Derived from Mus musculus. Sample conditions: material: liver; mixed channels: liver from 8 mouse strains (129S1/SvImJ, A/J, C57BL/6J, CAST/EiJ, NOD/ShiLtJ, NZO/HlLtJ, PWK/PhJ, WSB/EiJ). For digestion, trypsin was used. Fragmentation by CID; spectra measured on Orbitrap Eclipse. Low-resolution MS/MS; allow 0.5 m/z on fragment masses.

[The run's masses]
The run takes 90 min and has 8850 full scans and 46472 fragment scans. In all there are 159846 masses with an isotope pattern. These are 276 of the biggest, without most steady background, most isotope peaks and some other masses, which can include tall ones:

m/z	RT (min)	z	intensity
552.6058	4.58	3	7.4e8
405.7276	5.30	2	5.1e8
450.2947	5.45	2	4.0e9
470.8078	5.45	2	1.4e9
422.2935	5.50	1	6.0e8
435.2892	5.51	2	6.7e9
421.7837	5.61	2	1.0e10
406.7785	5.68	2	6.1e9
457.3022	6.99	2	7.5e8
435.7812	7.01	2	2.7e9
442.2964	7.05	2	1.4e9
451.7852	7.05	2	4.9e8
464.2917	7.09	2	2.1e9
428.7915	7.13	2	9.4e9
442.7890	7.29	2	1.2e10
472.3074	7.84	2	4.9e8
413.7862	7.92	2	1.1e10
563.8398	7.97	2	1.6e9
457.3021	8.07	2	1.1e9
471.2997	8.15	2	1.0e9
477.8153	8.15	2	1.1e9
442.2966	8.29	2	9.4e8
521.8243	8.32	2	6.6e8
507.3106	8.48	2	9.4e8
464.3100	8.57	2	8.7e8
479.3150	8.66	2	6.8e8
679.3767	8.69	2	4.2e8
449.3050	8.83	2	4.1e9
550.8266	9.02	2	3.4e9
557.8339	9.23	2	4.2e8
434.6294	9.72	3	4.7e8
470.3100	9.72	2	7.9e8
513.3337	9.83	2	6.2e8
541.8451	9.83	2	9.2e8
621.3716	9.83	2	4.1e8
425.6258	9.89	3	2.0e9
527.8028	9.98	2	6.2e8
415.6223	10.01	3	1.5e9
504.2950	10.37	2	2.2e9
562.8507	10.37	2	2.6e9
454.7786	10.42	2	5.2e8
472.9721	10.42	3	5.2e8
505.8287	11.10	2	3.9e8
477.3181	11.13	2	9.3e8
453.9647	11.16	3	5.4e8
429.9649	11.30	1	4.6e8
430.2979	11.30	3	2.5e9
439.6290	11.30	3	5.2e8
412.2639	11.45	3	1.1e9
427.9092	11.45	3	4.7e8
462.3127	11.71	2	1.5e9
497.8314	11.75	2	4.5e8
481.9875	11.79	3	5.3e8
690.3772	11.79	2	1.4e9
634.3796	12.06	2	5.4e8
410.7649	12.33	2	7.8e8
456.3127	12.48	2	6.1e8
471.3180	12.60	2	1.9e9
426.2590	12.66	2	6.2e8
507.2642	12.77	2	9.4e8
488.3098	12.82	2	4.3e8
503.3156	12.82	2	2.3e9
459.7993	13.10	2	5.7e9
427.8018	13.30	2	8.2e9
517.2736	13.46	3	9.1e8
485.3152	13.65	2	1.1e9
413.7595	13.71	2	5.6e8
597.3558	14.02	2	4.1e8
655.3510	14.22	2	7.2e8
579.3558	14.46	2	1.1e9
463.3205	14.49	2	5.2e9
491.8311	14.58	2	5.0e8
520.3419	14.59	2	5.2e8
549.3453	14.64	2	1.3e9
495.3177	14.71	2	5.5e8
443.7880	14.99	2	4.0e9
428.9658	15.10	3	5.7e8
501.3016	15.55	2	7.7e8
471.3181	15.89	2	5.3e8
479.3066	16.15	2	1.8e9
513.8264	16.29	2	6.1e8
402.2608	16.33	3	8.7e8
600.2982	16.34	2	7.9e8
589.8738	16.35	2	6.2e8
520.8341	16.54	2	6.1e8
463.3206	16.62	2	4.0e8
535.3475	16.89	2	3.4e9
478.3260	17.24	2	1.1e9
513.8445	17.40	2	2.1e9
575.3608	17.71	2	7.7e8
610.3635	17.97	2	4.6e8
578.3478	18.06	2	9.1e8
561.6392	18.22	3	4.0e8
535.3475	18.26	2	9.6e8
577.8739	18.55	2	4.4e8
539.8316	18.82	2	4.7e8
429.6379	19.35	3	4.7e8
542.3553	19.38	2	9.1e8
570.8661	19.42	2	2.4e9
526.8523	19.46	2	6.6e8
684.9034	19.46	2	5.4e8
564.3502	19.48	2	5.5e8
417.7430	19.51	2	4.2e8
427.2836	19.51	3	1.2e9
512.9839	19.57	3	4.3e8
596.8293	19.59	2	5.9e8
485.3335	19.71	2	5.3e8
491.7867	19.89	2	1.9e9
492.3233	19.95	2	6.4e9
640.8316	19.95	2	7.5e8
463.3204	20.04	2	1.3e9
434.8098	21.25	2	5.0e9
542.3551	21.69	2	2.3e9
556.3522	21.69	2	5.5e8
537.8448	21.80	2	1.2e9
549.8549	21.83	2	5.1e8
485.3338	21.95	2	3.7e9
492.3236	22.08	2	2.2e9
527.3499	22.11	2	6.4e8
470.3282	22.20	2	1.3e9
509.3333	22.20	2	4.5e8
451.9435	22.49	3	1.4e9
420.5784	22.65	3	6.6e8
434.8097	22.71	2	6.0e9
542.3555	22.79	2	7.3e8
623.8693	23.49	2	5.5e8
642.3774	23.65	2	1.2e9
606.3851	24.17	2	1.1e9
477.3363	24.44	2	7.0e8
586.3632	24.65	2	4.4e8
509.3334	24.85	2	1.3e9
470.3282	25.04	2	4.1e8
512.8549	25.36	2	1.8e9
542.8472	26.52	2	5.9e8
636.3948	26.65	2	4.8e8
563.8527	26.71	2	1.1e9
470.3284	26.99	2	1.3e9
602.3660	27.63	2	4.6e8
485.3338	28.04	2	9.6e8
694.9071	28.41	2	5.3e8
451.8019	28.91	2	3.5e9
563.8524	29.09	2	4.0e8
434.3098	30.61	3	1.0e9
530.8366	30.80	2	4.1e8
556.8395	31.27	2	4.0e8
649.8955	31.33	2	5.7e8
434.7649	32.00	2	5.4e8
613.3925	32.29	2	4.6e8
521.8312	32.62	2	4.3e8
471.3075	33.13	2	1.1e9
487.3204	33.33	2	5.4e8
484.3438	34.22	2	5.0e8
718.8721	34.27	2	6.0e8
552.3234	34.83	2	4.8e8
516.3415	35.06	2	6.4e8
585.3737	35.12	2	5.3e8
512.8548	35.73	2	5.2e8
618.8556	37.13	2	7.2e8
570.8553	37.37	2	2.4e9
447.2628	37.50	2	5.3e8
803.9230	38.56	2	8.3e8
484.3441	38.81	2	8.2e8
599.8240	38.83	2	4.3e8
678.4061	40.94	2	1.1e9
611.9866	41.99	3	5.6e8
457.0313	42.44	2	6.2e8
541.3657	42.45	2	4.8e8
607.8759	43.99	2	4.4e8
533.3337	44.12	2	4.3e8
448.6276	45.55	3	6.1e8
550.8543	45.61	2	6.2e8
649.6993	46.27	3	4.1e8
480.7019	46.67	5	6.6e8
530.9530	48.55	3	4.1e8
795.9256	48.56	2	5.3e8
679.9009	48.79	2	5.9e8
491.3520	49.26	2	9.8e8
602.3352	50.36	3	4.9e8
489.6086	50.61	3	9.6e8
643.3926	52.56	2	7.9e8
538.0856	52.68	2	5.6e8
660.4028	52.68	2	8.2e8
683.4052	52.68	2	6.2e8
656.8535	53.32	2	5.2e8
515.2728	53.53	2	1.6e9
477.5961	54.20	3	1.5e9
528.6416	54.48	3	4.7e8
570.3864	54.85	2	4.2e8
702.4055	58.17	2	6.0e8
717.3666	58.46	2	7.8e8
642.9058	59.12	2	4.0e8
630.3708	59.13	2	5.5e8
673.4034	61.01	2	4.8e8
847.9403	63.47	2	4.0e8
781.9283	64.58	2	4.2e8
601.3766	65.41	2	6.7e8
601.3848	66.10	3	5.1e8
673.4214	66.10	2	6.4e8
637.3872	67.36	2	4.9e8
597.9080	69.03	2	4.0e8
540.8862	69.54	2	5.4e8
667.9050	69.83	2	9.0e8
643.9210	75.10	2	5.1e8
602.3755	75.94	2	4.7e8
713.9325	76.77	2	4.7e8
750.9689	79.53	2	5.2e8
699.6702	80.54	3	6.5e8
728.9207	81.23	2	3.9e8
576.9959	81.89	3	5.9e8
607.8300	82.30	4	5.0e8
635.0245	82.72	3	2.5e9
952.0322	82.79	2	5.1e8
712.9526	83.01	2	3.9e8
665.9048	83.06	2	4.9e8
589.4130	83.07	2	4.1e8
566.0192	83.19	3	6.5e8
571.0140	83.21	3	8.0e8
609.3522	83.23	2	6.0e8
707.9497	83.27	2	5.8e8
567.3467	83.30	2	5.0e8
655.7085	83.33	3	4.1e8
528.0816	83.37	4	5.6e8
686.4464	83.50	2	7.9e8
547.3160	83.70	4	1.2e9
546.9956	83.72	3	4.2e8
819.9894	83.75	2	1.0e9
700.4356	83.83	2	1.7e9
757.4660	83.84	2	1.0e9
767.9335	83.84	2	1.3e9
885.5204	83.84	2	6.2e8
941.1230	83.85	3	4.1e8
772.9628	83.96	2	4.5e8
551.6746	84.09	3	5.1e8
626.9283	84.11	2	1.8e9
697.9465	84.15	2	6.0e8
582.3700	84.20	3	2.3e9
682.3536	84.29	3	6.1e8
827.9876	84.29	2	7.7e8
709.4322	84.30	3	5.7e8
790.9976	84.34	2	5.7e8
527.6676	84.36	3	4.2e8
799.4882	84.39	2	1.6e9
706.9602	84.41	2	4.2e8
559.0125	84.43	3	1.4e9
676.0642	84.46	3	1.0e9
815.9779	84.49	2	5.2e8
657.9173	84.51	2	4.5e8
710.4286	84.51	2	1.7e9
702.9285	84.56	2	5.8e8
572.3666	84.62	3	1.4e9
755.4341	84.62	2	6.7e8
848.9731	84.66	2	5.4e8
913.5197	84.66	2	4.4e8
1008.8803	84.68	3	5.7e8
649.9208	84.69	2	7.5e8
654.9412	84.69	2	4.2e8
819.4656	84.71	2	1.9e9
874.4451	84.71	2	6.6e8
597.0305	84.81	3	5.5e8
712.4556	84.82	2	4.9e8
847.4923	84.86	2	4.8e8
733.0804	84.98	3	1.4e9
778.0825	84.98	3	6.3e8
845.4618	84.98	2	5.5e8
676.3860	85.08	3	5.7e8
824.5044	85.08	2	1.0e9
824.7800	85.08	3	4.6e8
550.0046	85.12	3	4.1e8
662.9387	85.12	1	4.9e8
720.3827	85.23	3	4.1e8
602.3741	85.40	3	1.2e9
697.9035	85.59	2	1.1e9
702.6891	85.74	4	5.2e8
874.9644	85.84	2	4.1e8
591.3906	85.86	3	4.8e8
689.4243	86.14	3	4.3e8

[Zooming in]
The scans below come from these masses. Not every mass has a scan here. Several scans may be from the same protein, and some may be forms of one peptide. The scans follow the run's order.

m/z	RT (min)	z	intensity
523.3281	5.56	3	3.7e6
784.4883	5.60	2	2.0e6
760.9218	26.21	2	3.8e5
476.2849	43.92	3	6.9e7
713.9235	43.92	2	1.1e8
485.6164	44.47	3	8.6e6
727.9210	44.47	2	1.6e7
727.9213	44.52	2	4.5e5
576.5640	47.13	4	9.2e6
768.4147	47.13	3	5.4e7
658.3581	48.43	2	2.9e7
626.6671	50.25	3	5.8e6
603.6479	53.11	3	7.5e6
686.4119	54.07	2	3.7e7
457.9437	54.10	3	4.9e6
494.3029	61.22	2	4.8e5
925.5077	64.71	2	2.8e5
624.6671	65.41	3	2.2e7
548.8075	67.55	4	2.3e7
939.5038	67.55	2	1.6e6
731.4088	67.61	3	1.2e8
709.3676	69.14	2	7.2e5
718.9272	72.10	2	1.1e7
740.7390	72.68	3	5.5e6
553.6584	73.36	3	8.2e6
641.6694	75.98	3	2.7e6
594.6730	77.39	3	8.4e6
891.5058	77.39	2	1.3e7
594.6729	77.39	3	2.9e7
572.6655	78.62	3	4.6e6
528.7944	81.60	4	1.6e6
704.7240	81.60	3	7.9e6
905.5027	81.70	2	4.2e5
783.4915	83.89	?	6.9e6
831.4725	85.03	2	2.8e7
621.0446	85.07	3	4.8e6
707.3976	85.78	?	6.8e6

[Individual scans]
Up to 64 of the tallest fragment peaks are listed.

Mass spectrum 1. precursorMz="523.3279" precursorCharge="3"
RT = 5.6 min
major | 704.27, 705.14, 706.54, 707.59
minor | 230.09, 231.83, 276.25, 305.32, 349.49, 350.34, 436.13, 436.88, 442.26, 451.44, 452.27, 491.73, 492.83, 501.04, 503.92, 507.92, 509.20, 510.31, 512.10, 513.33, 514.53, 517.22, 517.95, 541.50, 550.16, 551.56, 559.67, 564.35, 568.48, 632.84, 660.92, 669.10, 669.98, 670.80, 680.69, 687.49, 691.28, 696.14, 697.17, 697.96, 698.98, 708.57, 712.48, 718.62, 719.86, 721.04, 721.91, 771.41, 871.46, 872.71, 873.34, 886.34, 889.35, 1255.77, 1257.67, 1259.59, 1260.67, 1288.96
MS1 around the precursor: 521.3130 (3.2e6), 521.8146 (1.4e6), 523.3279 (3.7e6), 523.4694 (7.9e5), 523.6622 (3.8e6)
Top candidate: (tmtpro)-HVRPSHVK(tmtpro)
Confidence: 90%
Fragment matches:
  349.49 b3^2
  436.13 y5^2
  451.44 y1
  452.27 y1 M+1
  513.33 a2
  514.53 y6^2
  559.67 b7^2
  564.35 y7^2
  871.46 y5

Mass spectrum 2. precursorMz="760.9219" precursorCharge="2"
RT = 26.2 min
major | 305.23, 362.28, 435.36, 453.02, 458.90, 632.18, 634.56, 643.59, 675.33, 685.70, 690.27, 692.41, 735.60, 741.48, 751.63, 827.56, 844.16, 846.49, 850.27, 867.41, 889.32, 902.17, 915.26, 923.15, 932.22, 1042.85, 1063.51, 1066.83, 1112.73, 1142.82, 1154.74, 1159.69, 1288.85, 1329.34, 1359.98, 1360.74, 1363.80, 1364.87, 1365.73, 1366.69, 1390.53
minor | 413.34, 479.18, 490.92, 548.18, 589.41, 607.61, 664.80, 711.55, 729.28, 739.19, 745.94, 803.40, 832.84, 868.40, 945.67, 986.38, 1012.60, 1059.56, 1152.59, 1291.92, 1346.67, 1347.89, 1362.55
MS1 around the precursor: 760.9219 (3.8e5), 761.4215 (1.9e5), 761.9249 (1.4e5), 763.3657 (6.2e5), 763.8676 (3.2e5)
Top candidate: (tmtpro)-GNIQEVNSTVR
Confidence: 98%
Fragment matches:
  362.28 b1
  589.41 b3
  675.33 y6
  751.63 parent-H2O^2
  846.49 b5
  945.67 b6
  1059.56 b7
  1159.69 y10
  1346.67 b10

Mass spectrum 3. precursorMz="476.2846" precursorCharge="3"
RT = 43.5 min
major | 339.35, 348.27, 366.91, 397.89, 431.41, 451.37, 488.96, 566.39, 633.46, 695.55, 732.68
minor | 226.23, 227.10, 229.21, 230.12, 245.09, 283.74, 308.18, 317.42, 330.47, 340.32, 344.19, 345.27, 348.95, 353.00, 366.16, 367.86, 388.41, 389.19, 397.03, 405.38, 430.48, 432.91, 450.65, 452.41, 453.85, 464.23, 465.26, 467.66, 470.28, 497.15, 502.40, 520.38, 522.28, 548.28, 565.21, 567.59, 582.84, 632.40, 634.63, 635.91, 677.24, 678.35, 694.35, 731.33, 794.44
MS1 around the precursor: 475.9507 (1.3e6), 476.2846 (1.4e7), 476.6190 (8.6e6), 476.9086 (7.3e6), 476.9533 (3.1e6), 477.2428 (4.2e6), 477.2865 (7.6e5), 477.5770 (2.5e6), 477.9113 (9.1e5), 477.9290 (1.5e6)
Top candidate: (tmtpro)-GASIVEDK(tmtpro)
Confidence: 99%
Fragment matches:
  283.74 y2^2
  317.42 b4^2
  348.27 y3^2
  366.91 b5^2
  397.89 y4^2
  431.41 b6^2
  451.37 y1
  452.41 y1 M+1
  488.96 b7^2 or y6-H2O^2
  520.38 b3
  566.39 y2
  633.46 b4
  634.63 b4 M+1
  695.55 y3

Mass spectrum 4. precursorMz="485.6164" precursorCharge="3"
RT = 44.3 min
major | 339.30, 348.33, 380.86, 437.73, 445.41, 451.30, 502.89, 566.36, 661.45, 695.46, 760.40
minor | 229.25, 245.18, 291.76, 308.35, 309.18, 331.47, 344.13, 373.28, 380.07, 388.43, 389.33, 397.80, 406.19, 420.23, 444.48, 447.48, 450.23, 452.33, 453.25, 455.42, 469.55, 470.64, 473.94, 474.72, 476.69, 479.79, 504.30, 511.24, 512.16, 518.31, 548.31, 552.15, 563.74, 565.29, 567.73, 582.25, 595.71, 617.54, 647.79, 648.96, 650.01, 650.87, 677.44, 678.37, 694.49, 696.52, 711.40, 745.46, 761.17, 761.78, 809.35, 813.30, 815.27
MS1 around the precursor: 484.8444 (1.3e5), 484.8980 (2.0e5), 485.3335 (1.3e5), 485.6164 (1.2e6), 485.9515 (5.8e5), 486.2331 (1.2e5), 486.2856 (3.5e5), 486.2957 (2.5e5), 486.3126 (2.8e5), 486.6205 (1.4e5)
Compared with scan 3, the neutral mass is about 28.00 Da heavier. Recurring here: scan 3's y1, y2, y3, y3^2 and y4^2. Shifted by that mass, divided by the ion's charge: scan 3's b4 to 661.45, b5^2 to 380.86, b6^2 to 445.41.
Top candidate: (tmtpro)-GAS(fo)IVEDK(tmtpro)
Confidence: 85%
Lower-ranked matches: something else (15%)
Fragment matches:
  348.33 y3^2
  380.86 b5^2
  397.80 y4^2
  445.41 b6^2
  451.30 y1
  452.33 y1 M+1
  502.89 b7^2 or y6-H2O^2
  566.36 y2
  661.45 b4
  695.46 y3
  696.52 y3 M+1
  760.40 b5

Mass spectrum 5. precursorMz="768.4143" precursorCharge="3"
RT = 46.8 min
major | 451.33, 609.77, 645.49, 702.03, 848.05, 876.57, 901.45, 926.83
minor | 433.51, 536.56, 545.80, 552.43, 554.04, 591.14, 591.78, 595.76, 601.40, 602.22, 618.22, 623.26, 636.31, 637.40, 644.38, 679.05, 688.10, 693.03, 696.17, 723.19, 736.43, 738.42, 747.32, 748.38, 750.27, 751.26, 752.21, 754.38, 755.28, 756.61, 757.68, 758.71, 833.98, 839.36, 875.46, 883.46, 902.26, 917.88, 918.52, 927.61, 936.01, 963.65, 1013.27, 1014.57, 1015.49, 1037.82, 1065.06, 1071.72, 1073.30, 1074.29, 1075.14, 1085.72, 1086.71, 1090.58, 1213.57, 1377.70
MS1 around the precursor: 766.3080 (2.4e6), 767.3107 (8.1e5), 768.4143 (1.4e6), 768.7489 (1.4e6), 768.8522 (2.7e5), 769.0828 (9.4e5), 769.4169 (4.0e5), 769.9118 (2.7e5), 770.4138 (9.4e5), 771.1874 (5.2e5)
Top candidate: (tmtpro)-QGTFHSQQALEYGTK(tmtpro)
Confidence: 99%
Fragment matches:
  451.33 y1
  545.80 b7^2
  552.43 y2
  609.77 b8^2
  645.49 b9^2
  702.03 b10^2
  738.42 b4
  848.05 b12^2
  875.46 b5
  876.57 b13^2
  883.46 y5-H2O
  901.45 y5
  902.26 y5 M+1
  936.01 y14^2
  1014.57 y6
  1015.49 y6 M+1
  1085.72 y7
  1086.71 y7 M+1
  1090.58 b7

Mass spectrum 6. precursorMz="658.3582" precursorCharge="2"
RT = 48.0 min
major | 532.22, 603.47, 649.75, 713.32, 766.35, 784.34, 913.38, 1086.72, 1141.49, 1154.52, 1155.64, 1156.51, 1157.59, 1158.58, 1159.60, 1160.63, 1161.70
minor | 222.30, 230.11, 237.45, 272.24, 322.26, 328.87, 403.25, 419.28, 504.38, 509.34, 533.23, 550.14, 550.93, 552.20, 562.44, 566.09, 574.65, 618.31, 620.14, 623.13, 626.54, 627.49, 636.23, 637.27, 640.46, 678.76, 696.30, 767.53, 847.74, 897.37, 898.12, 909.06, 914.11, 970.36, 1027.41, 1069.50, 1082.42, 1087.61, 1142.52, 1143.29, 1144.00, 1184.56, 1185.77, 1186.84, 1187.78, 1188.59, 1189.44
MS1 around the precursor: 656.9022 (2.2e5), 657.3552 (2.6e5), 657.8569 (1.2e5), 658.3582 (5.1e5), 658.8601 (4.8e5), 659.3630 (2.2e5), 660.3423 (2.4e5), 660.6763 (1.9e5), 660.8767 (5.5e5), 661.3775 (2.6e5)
Top candidate: (tmtpro)-NIAYFGGNR
Confidence: 99%
Fragment matches:
  403.25 y4
  419.28 b1
  504.38 a2
  532.22 b2
  550.14 y5
  603.47 b3
  649.75 parent-H2O^2
  696.30 y6-NH3
  713.32 y6
  766.35 b4
  767.53 b4 M+1
  784.34 y7
  897.37 y8
  913.38 b5
  970.36 b6
  1027.41 b7
  1141.49 b8
  1142.52 b8 M+1

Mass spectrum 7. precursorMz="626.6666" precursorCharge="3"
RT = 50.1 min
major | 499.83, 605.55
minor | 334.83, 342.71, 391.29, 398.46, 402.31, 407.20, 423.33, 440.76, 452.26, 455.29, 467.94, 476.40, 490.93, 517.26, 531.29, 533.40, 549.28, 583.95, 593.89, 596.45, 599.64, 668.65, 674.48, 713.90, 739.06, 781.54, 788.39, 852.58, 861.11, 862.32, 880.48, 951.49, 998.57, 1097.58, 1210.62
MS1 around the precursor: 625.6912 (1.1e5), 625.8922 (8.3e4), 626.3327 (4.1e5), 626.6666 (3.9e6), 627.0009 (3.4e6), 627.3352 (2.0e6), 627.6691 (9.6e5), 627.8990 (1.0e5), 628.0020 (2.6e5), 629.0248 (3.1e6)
Top candidate: (tmtpro)-M(ox)PYTNAVIHEVQR
Confidence: 99%
Fragment matches:
  334.83 y5^2
  391.29 y6^2
  402.31 y3
  452.26 b1
  499.83 b6^2
  549.28 b2
  605.55 b8^2
  674.48 b9^2
  739.06 b10^2
  781.54 y6
  880.48 y7
  998.57 b6
  1097.58 b7
  1210.62 b8

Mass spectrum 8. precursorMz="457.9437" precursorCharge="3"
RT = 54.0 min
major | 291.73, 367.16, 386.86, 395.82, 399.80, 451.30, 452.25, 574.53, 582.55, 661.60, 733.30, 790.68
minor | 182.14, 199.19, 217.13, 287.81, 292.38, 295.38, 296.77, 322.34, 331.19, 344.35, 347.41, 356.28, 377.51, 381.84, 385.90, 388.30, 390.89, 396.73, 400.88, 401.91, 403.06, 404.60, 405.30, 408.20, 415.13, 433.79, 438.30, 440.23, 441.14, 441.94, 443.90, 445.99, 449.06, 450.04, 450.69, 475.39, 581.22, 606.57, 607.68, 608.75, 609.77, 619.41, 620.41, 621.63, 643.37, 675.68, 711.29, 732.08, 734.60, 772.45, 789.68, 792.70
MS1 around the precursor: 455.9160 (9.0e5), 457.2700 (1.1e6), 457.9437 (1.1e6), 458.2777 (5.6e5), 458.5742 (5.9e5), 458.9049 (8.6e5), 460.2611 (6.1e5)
Top candidate: (tmtpro)-VAVSEMK(tmtpro)
Confidence: 99%
Fragment matches:
  287.81 b3^2
  291.73 y2^2
  322.34 b4-H2O^2
  331.19 b4^2
  356.28 y3^2
  386.86 b5-H2O^2
  395.82 b5^2
  399.80 y4^2
  451.30 y1
  452.25 y1 M+1
  475.39 b2
  574.53 b3
  582.55 y2
  661.60 b4
  790.68 b5

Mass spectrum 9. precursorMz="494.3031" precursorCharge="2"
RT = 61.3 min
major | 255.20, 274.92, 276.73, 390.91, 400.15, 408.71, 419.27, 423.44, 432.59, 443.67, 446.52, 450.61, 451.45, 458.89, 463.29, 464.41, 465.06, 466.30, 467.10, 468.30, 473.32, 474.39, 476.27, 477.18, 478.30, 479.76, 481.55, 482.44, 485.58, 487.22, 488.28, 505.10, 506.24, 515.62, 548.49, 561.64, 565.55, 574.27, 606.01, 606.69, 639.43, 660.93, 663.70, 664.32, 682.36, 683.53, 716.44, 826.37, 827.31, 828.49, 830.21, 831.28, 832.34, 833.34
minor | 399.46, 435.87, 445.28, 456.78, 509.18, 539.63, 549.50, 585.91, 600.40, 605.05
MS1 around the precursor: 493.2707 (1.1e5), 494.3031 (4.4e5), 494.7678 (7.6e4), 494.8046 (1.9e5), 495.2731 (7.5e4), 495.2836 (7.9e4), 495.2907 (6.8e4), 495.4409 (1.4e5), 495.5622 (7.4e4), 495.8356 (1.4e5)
Top candidate: no reliable match

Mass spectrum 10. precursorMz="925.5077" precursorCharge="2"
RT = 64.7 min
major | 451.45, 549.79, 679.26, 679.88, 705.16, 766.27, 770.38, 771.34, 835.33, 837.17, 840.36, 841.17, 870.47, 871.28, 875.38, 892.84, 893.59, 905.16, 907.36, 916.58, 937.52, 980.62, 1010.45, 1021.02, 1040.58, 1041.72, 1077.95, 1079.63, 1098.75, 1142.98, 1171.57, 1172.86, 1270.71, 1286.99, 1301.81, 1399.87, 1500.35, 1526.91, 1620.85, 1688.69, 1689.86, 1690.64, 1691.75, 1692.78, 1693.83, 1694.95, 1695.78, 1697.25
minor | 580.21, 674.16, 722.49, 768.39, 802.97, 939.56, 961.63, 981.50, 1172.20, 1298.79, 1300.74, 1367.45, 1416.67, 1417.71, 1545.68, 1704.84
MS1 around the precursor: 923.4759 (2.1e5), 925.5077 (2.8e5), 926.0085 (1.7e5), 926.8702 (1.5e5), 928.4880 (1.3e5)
Top candidate: (tmtpro)-YSTDVSVDEVK(tmtpro)
Confidence: 98%
Fragment matches:
  451.45 y1
  679.26 y3
  771.34 b4
  870.47 b5
  871.28 b5 M+1
  893.59 y5
  916.58 parent-H2O^2
  939.56 b6-H2O
  980.62 y6
  981.50 y6 M+1
  1079.63 y7
  1171.57 b8
  1300.74 b9
  1399.87 b10

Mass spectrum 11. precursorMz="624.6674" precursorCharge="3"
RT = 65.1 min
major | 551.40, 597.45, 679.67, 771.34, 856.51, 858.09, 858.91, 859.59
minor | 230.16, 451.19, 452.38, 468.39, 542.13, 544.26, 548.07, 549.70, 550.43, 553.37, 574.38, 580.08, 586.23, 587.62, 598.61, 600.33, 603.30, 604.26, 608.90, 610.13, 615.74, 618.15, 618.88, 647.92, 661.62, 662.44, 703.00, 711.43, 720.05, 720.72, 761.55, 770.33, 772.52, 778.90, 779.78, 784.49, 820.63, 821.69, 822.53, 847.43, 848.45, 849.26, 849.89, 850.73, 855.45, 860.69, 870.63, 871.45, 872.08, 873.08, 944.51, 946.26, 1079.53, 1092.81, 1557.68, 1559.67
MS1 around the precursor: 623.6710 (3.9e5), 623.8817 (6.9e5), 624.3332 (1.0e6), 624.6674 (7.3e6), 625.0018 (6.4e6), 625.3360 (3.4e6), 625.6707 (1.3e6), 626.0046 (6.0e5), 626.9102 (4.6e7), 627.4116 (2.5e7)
Relative to scan 10, the neutral mass is about 21.98 Da heavier. The peaks in common include that scan's b4, b5 and y1.
Top candidate: (tmtpro)-YSTDVSVDEVK(tmtpro) plus a sodium ion in place of a proton (+21.982 Da), site not determined
Confidence: 90%
Fragment matches:
  451.19 y1
  452.38 y1 M+1
  468.39 b1
  550.43 y2
  551.40 y7^2
  608.90 y8^2
  618.88 parent-H2O^3
  661.62 b9^2
  711.43 b10^2
  771.34 b4
  772.52 b4 M+1
  870.63 b5
  871.45 b5 M+1

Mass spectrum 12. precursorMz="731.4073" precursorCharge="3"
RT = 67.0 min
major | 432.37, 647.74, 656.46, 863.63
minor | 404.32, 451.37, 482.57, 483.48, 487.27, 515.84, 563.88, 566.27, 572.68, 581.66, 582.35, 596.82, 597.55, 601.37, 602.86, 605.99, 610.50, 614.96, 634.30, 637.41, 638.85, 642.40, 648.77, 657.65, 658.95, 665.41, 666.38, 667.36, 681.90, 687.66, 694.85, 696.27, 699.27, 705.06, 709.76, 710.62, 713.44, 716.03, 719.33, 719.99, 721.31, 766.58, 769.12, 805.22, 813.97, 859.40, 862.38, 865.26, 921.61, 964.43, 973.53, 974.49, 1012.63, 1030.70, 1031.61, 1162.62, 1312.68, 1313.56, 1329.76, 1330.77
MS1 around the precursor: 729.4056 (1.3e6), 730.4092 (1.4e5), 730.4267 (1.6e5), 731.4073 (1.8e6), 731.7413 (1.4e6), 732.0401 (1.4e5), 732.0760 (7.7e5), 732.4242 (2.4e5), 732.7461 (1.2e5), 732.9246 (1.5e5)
Top candidate: (tmtpro)-IIAEGANGPTTPEADK(tmtpro)
Confidence: 99%
Fragment matches:
  432.37 y5^2
  451.37 y1
  515.84 b8^2
  566.27 y2
  581.66 y8^2
  605.99 b10-H2O^2
  610.50 y9^2
  637.41 y3
  656.46 b11-H2O^2
  665.41 b11^2
  667.36 y10^2
  705.06 b12-H2O^2
  713.44 b4-H2O
  813.97 b14^2
  859.40 b6
  863.63 y5
  964.43 y6
  973.53 b7
  974.49 b7 M+1
  1030.70 b8
  1031.61 b8 M+1
  1329.76 b11
  1330.77 b11 M+1

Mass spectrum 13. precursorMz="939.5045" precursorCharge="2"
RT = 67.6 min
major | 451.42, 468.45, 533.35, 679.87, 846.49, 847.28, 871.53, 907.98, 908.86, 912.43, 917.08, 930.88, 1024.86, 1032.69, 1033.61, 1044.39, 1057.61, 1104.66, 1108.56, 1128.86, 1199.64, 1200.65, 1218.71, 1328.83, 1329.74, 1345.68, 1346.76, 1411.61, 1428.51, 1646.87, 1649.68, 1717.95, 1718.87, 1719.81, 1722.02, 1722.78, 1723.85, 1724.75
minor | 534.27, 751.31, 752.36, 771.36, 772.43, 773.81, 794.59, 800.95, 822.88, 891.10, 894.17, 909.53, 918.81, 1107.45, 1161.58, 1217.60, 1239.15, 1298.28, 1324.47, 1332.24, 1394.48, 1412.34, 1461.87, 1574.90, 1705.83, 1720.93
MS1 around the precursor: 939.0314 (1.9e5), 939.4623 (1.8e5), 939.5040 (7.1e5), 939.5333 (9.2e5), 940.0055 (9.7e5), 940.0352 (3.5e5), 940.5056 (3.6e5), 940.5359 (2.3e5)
Top candidate: (tmtpro)-YSTDVS(fo)VDEVK(tmtpro)
Confidence: 30%
Lower-ranked matches: something else (70%)
Fragment matches:
  451.42 y1
  468.45 b1
  533.35 y2-NH3
  534.27 y2-NH3 M+1
  771.36 b4
  794.59 y4
  930.88 parent-H2O^2
  1199.64 b8
  1328.83 b9

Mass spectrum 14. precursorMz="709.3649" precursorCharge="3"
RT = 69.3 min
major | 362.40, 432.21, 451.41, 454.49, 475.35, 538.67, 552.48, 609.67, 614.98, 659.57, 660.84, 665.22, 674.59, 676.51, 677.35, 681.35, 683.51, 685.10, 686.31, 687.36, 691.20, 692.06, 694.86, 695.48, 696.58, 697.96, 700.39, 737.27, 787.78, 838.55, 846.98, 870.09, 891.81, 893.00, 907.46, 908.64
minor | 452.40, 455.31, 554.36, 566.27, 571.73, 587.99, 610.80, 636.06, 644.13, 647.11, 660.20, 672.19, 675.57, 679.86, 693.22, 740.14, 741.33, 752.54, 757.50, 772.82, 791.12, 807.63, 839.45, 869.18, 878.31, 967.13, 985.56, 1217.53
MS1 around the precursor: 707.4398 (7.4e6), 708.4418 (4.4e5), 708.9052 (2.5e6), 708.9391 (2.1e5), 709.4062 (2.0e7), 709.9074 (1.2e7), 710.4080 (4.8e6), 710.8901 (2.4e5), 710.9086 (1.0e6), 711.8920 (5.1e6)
Top candidate: (tmtpro)-SPAVFTPTDEETIQER as its M+2 isotope
Confidence: 30%
Lower-ranked matches: something else (70%)
Fragment matches:
  432.21 y3
  454.49 b6^2
  609.67 y10^2
  660.20 y11^2
  740.14 b11^2
  846.98 b13^2
  907.46 b6
  908.64 b6 M+1
  1217.53 y10

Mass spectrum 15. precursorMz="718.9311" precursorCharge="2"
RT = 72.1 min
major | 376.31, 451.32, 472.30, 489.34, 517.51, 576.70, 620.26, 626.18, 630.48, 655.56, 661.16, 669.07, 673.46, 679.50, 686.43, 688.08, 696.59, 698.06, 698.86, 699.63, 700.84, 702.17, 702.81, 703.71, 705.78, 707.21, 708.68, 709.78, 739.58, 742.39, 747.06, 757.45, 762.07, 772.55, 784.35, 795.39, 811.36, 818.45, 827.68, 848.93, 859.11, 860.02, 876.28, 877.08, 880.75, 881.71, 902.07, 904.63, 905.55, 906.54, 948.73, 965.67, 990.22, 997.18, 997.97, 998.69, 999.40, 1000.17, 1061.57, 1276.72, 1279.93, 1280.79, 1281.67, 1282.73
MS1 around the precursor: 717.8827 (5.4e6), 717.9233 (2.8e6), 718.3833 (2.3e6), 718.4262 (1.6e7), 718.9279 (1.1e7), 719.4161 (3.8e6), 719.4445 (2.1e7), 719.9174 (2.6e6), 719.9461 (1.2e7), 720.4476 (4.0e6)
Top candidate: (tmtpro)-ALHIPESLPR
Confidence: 90%
Fragment matches:
  376.31 b1
  472.30 y4
  489.34 b2
  626.18 b3
  739.58 b4
  811.36 y7
  818.45 b5-H2O
  948.73 y8
  965.67 b6
  1061.57 y9

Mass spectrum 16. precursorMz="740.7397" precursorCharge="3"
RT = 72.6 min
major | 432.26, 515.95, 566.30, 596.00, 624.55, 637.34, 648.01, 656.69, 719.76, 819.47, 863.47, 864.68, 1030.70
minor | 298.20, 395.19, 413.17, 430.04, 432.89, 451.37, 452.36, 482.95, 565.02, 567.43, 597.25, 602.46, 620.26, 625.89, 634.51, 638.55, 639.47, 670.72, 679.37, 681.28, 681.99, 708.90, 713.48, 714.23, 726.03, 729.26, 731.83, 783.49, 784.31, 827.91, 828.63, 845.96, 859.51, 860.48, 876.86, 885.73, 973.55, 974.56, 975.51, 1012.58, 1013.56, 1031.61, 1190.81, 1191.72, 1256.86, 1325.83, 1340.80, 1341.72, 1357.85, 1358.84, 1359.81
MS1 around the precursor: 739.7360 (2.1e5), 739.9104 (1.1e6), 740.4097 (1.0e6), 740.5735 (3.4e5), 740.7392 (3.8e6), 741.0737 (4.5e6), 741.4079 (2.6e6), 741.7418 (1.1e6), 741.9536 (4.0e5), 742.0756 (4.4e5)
Top candidate: (tmtpro)-IIAEGANGPT(fo)TPEADK(tmtpro)
Confidence: 50%
Lower-ranked matches: (tmtpro)-IIAEGANGPTT(fo)PEADK(tmtpro) (40%)
Fragment matches (top candidate):
  432.26 y5^2
  451.37 y1
  452.36 y1 M+1
  482.95 y6^2
  515.95 b8^2
  566.30 y2
  567.43 y2 M+1
  596.00 y8^2
  602.46 b3
  624.55 y9^2
  637.34 y3
  679.37 b11^2
  681.28 y10^2
  713.48 b4-H2O
  783.49 b13-H2O^2
  827.91 b14^2
  859.51 b6
  860.48 b6 M+1
  863.47 y5
  973.55 b7
  974.56 b7 M+1
  1012.58 b8-H2O
  1030.70 b8
  1031.61 b8 M+1
  1357.85 b11
  1358.84 b11 M+1

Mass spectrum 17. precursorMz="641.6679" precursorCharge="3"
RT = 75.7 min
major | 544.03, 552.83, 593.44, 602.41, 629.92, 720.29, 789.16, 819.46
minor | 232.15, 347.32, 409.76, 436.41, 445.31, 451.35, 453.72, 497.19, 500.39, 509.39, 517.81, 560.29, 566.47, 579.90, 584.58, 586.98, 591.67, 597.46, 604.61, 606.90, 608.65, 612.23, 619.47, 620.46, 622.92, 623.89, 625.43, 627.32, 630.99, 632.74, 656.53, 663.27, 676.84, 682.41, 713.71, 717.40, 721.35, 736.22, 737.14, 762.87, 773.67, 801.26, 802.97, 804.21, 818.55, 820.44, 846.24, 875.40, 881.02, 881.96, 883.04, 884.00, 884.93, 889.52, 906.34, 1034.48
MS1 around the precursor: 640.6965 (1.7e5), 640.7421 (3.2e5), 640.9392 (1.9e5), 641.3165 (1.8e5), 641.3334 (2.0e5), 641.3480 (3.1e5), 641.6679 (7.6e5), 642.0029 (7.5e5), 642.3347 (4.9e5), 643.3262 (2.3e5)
Top candidate: (tmtpro)-EILGTAQSVGCNVDGR
Confidence: 99%
Fragment matches:
  232.15 y2
  453.72 y9^2
  517.81 y10^2
  544.03 b8-H2O^2
  552.83 b8^2
  560.29 y5
  593.44 b9-H2O^2
  602.41 b9^2
  663.27 y6
  717.40 b4
  720.29 y7
  721.35 y7 M+1
  789.16 b13^2
  818.55 b5
  819.46 y8
  820.44 y8 M+1
  889.52 b6
  906.34 y9
  1034.48 y10

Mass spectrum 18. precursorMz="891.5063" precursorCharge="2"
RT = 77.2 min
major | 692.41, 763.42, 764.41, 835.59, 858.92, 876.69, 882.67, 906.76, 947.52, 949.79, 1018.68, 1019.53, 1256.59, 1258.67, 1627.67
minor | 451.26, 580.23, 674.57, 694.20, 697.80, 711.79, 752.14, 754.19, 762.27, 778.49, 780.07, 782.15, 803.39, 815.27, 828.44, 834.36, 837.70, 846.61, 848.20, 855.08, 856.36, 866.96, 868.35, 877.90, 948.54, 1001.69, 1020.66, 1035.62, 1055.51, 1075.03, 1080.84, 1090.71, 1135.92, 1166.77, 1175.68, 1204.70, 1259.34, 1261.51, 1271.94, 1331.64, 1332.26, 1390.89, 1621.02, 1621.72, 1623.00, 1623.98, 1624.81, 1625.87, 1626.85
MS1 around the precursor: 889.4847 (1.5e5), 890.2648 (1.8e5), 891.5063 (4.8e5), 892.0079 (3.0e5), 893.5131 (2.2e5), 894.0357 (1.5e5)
Top candidate: (tmtpro)-SWNALAAPSEK(tmtpro)
Confidence: 99%
Fragment matches:
  451.26 y1
  580.23 y2
  674.57 b3-H2O
  692.41 b3
  763.42 b4
  764.41 y4
  835.59 y5
  876.69 b5
  882.67 parent-H2O^2
  906.76 y6
  947.52 b6
  948.54 b6 M+1
  1001.69 y7-H2O or b7-NH3
  1018.68 b7
  1090.71 y8
  1204.70 y9
  1331.64 b10
  1390.89 y10

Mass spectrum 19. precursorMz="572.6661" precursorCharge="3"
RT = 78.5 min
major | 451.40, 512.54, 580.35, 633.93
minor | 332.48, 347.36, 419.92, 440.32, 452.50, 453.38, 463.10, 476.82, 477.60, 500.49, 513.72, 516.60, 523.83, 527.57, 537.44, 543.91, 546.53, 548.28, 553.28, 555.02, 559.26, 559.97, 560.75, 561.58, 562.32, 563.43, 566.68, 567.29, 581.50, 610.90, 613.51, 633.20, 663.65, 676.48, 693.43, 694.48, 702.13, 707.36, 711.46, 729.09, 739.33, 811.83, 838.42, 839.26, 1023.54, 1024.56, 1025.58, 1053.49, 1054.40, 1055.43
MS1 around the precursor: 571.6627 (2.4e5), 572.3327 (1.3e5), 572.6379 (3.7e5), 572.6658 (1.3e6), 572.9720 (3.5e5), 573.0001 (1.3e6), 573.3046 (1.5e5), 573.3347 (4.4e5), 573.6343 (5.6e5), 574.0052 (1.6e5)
Top candidate: (tmtpro)-T(fo)AAYVNAIEK(tmtpro)
Confidence: 50%
Lower-ranked matches: something else (50%)
Fragment matches:
  347.36 y3^2
  419.92 b5^2
  451.40 y1
  452.50 y1 M+1
  476.82 b6^2
  512.54 b7^2
  559.97 b8-H2O^2
  580.35 y2
  581.50 y2 M+1
  633.20 b9^2 or y9-H2O^2
  693.43 y3
  694.48 y3 M+1
  711.46 a4
  1023.54 b7

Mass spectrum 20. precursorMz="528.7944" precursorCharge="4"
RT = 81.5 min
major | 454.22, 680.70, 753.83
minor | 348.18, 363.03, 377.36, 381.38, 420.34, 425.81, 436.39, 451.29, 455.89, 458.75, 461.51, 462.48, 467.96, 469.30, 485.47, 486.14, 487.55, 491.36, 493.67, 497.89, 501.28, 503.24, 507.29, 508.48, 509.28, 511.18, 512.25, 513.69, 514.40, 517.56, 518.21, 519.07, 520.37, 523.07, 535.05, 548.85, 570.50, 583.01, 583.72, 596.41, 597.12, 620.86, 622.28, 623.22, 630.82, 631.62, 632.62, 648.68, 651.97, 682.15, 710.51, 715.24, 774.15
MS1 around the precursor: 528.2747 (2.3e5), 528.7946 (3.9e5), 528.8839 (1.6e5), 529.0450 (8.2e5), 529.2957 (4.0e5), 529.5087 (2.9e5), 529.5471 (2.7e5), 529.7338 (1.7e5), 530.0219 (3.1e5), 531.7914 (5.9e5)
Top candidate: (tmtpro)-YPGMPAFAPDK(tmtpro)PGR
Confidence: 99%
Fragment matches:
  377.36 b4^2
  454.22 y10^3
  487.55 y6^2
  523.07 y7^2
  570.50 b8^2
  596.41 y8^2
  622.28 b3
  623.22 b3 M+1
  680.70 y10^2

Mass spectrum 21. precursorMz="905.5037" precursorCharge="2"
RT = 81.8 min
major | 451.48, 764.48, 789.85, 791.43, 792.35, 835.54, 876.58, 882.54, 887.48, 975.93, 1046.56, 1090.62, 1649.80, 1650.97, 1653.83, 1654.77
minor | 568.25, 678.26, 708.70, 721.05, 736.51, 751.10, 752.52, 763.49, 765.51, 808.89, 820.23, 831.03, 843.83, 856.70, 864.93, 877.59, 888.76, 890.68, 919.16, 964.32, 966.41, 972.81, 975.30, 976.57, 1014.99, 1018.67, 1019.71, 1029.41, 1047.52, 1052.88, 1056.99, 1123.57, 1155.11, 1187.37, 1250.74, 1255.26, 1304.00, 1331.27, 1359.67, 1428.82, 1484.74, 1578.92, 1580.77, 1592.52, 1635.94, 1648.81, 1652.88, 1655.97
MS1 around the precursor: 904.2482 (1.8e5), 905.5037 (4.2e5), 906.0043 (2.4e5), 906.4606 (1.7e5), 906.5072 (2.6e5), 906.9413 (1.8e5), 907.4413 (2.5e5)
Compared with scan 18, this peptide measures about 27.99 Da heavier. Recurring here: scan 18's y1, y4, y5 and y8. Shifted by that mass: scan 18's b4 to 791.43, b7 to 1046.56, b10 to 1359.67.
Top candidate: (tmtpro)-S(fo)WNALAAPSEK(tmtpro)
Confidence: 85%
Lower-ranked matches: something else (15%)
Fragment matches:
  451.48 y1
  763.49 a4
  764.48 y4
  765.51 y4 M+1
  791.43 b4
  792.35 b4 M+1
  835.54 y5
  887.48 b5-NH3
  1018.67 a7
  1019.71 y7
  1046.56 b7
  1047.52 b7 M+1
  1090.62 y8
  1359.67 b10

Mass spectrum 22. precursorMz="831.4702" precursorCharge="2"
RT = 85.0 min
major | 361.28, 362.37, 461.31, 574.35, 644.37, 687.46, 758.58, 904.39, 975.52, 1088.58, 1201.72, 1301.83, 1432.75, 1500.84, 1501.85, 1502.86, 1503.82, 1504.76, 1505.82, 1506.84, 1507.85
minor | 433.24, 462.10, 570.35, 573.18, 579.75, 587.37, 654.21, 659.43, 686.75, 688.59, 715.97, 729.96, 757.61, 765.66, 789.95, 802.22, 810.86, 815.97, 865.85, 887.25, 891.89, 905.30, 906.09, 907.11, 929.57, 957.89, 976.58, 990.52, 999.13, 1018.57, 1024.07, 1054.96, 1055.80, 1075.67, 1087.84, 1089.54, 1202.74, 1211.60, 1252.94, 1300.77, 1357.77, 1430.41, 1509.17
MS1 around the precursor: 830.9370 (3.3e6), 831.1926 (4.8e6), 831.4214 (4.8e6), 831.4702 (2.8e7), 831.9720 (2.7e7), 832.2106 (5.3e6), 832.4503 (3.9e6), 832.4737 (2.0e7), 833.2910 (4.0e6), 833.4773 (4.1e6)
Top candidate: (tmtpro)-GVILAPYGPEWR
Confidence: 99%
Fragment matches:
  361.28 y2
  362.37 b1
  433.24 a2
  461.31 b2
  570.35 y4-NH3
  574.35 b3
  587.37 y4
  644.37 y5
  659.43 a4
  687.46 b4
  688.59 b4 M+1
  758.58 b5
  904.39 y7
  905.30 y7 M+1
  975.52 y8
  976.58 y8 M+1
  1018.57 b7
  1075.67 b8
  1088.58 y9
  1089.54 y9 M+1
  1201.72 y10
  1202.74 y10 M+1
  1300.77 y11
  1301.83 b10

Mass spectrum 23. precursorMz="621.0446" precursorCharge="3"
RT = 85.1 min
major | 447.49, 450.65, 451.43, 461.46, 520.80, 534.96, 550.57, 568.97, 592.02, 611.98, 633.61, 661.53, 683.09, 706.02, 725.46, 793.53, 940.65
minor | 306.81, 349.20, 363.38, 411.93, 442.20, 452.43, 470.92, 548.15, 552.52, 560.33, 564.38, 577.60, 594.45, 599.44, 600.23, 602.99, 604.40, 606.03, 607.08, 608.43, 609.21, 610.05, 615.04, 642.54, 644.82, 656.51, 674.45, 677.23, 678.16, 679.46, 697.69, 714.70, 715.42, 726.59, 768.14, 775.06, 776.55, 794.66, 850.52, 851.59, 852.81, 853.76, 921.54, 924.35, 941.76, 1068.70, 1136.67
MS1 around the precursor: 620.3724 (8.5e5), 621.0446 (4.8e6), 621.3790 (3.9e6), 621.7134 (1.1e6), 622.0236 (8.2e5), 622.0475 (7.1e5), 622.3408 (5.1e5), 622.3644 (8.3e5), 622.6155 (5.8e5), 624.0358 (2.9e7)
Top candidate: (tmtpro)-HLGLPVFNT(fo)VK(tmtpro)
Confidence: 90%
Fragment matches:
  306.81 b3^2
  363.38 b4^2
  411.93 b5^2
  442.20 b1
  451.43 y1
  452.43 y1 M+1
  461.46 b6^2
  470.92 y5^2
  520.80 y6^2
  534.96 b7^2
  550.57 y2
  568.97 y7^2
  592.02 b8^2
  594.45 b3-H2O
  615.04 parent-H2O^3
  656.51 b9^2
  661.53 y3-H2O
  679.46 y3
  706.02 b10^2
  725.46 b4
  726.59 b4 M+1
  776.55 y4-NH3
  793.53 y4
  794.66 y4 M+1
  921.54 b6
  940.65 y5
  941.76 y5 M+1
  1068.70 b7
  1136.67 y7

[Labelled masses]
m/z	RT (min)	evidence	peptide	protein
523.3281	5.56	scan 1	(tmtpro)-HVRPSHVK(tmtpro)	Ces2a
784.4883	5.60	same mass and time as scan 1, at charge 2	(tmtpro)-HVRPSHVK(tmtpro)	Ces2a
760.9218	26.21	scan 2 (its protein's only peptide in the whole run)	(tmtpro)-GNIQEVNSTVR	Iigp1c (rests on one peptide)
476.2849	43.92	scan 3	(tmtpro)-GASIVEDK(tmtpro)	Glud1
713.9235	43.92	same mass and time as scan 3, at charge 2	(tmtpro)-GASIVEDK(tmtpro)	Glud1
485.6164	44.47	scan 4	(tmtpro)-GAS(fo)IVEDK(tmtpro)	Glud1
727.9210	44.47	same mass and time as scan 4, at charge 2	(tmtpro)-GAS(fo)IVEDK(tmtpro)	Glud1
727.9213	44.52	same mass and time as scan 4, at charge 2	(tmtpro)-GAS(fo)IVEDK(tmtpro)	Glud1
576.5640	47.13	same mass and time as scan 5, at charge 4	(tmtpro)-QGTFHSQQALEYGTK(tmtpro)	Suclg1
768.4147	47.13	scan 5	(tmtpro)-QGTFHSQQALEYGTK(tmtpro)	Suclg1
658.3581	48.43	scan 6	(tmtpro)-NIAYFGGNR	Ces2a
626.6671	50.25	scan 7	(tmtpro)-M(ox)PYTNAVIHEVQR	Cyp2d26 (or a close relative)
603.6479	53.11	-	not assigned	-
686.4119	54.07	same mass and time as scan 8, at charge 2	(tmtpro)-VAVSEMK(tmtpro)	Aco1
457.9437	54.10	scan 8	(tmtpro)-VAVSEMK(tmtpro)	Aco1
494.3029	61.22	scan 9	not assigned	-
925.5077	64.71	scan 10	(tmtpro)-YSTDVSVDEVK(tmtpro)	Glud1
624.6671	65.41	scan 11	(tmtpro)-YSTDVSVDEVK(tmtpro) with a sodium ion in place of a proton (+21.982 Da) (unlocalised)	Glud1
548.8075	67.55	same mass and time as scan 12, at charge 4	(tmtpro)-IIAEGANGPTTPEADK(tmtpro)	Glud1
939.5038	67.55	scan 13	(tmtpro)-YSTDVS(fo)VDEVK(tmtpro) (only a guess)	Glud1, if the peptide is right
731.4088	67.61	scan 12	(tmtpro)-IIAEGANGPTTPEADK(tmtpro)	Glud1
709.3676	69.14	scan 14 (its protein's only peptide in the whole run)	(tmtpro)-SPAVFTPTDEETIQER as its M+2 isotope (only a guess)	Iigp1c, if the peptide is right (rests on one peptide)
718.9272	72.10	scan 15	(tmtpro)-ALHIPESLPR	Ctsa
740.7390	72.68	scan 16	(tmtpro)-IIAEGANGPT(fo)TPEADK(tmtpro) (site uncertain)	Glud1
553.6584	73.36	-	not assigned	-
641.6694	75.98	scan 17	(tmtpro)-EILGTAQSVGCNVDGR	Rpl12
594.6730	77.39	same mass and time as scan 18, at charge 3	(tmtpro)-SWNALAAPSEK(tmtpro)	Aco1
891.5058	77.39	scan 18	(tmtpro)-SWNALAAPSEK(tmtpro)	Aco1
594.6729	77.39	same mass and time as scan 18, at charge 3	(tmtpro)-SWNALAAPSEK(tmtpro)	Aco1
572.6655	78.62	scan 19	(tmtpro)-T(fo)AAYVNAIEK(tmtpro) (uncertain)	Glud1, if the peptide is right
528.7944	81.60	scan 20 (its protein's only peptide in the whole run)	(tmtpro)-YPGMPAFAPDK(tmtpro)PGR	Pon3 (rests on one peptide)
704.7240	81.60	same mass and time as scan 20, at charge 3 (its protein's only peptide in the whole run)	(tmtpro)-YPGMPAFAPDK(tmtpro)PGR	Pon3 (rests on one peptide)
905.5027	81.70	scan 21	(tmtpro)-S(fo)WNALAAPSEK(tmtpro)	Aco1
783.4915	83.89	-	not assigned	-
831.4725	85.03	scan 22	(tmtpro)-GVILAPYGPEWR	Cyp2d26
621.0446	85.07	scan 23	(tmtpro)-HLGLPVFNT(fo)VK(tmtpro)	Suclg1
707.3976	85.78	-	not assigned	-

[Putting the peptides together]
- Scans 1 and 6: 2 peptides of Pyrethroid hydrolase Ces2a (Ces2a, Q8QZR3). These scans cover residues 210-218 and 446-453 of its 558 residues.
- Scans 3, 4, 10, 11, 12 and 16: 3 peptides of Glutamate dehydrogenase 1, mitochondrial (Glud1, P26443). These scans cover residues 77-84, 152-162 and 400-415 of its 558 residues. Scans 13 and 19 may belong here too.
- Scans 5 and 23: 2 peptides of Succinate--CoA ligase [ADP/GDP-forming] subunit alpha, mitochondrial (Suclg1, Q9WUM5). These scans cover residues 67-81 and 95-105 of its 346 residues.
- Scans 7 and 22: 2 peptides of Cytochrome P450 2D26 (Cyp2d26, Q8CIM7). These scans cover residues 121-132 and 356-368 of its 500 residues. 1 of the peptides could also come from a close relative.
- Scans 8, 18 and 21: 2 peptides of Cytoplasmic aconitate hydratase (Aco1, P28271). These scans cover residues 380-386 and 622-632 of its 889 residues.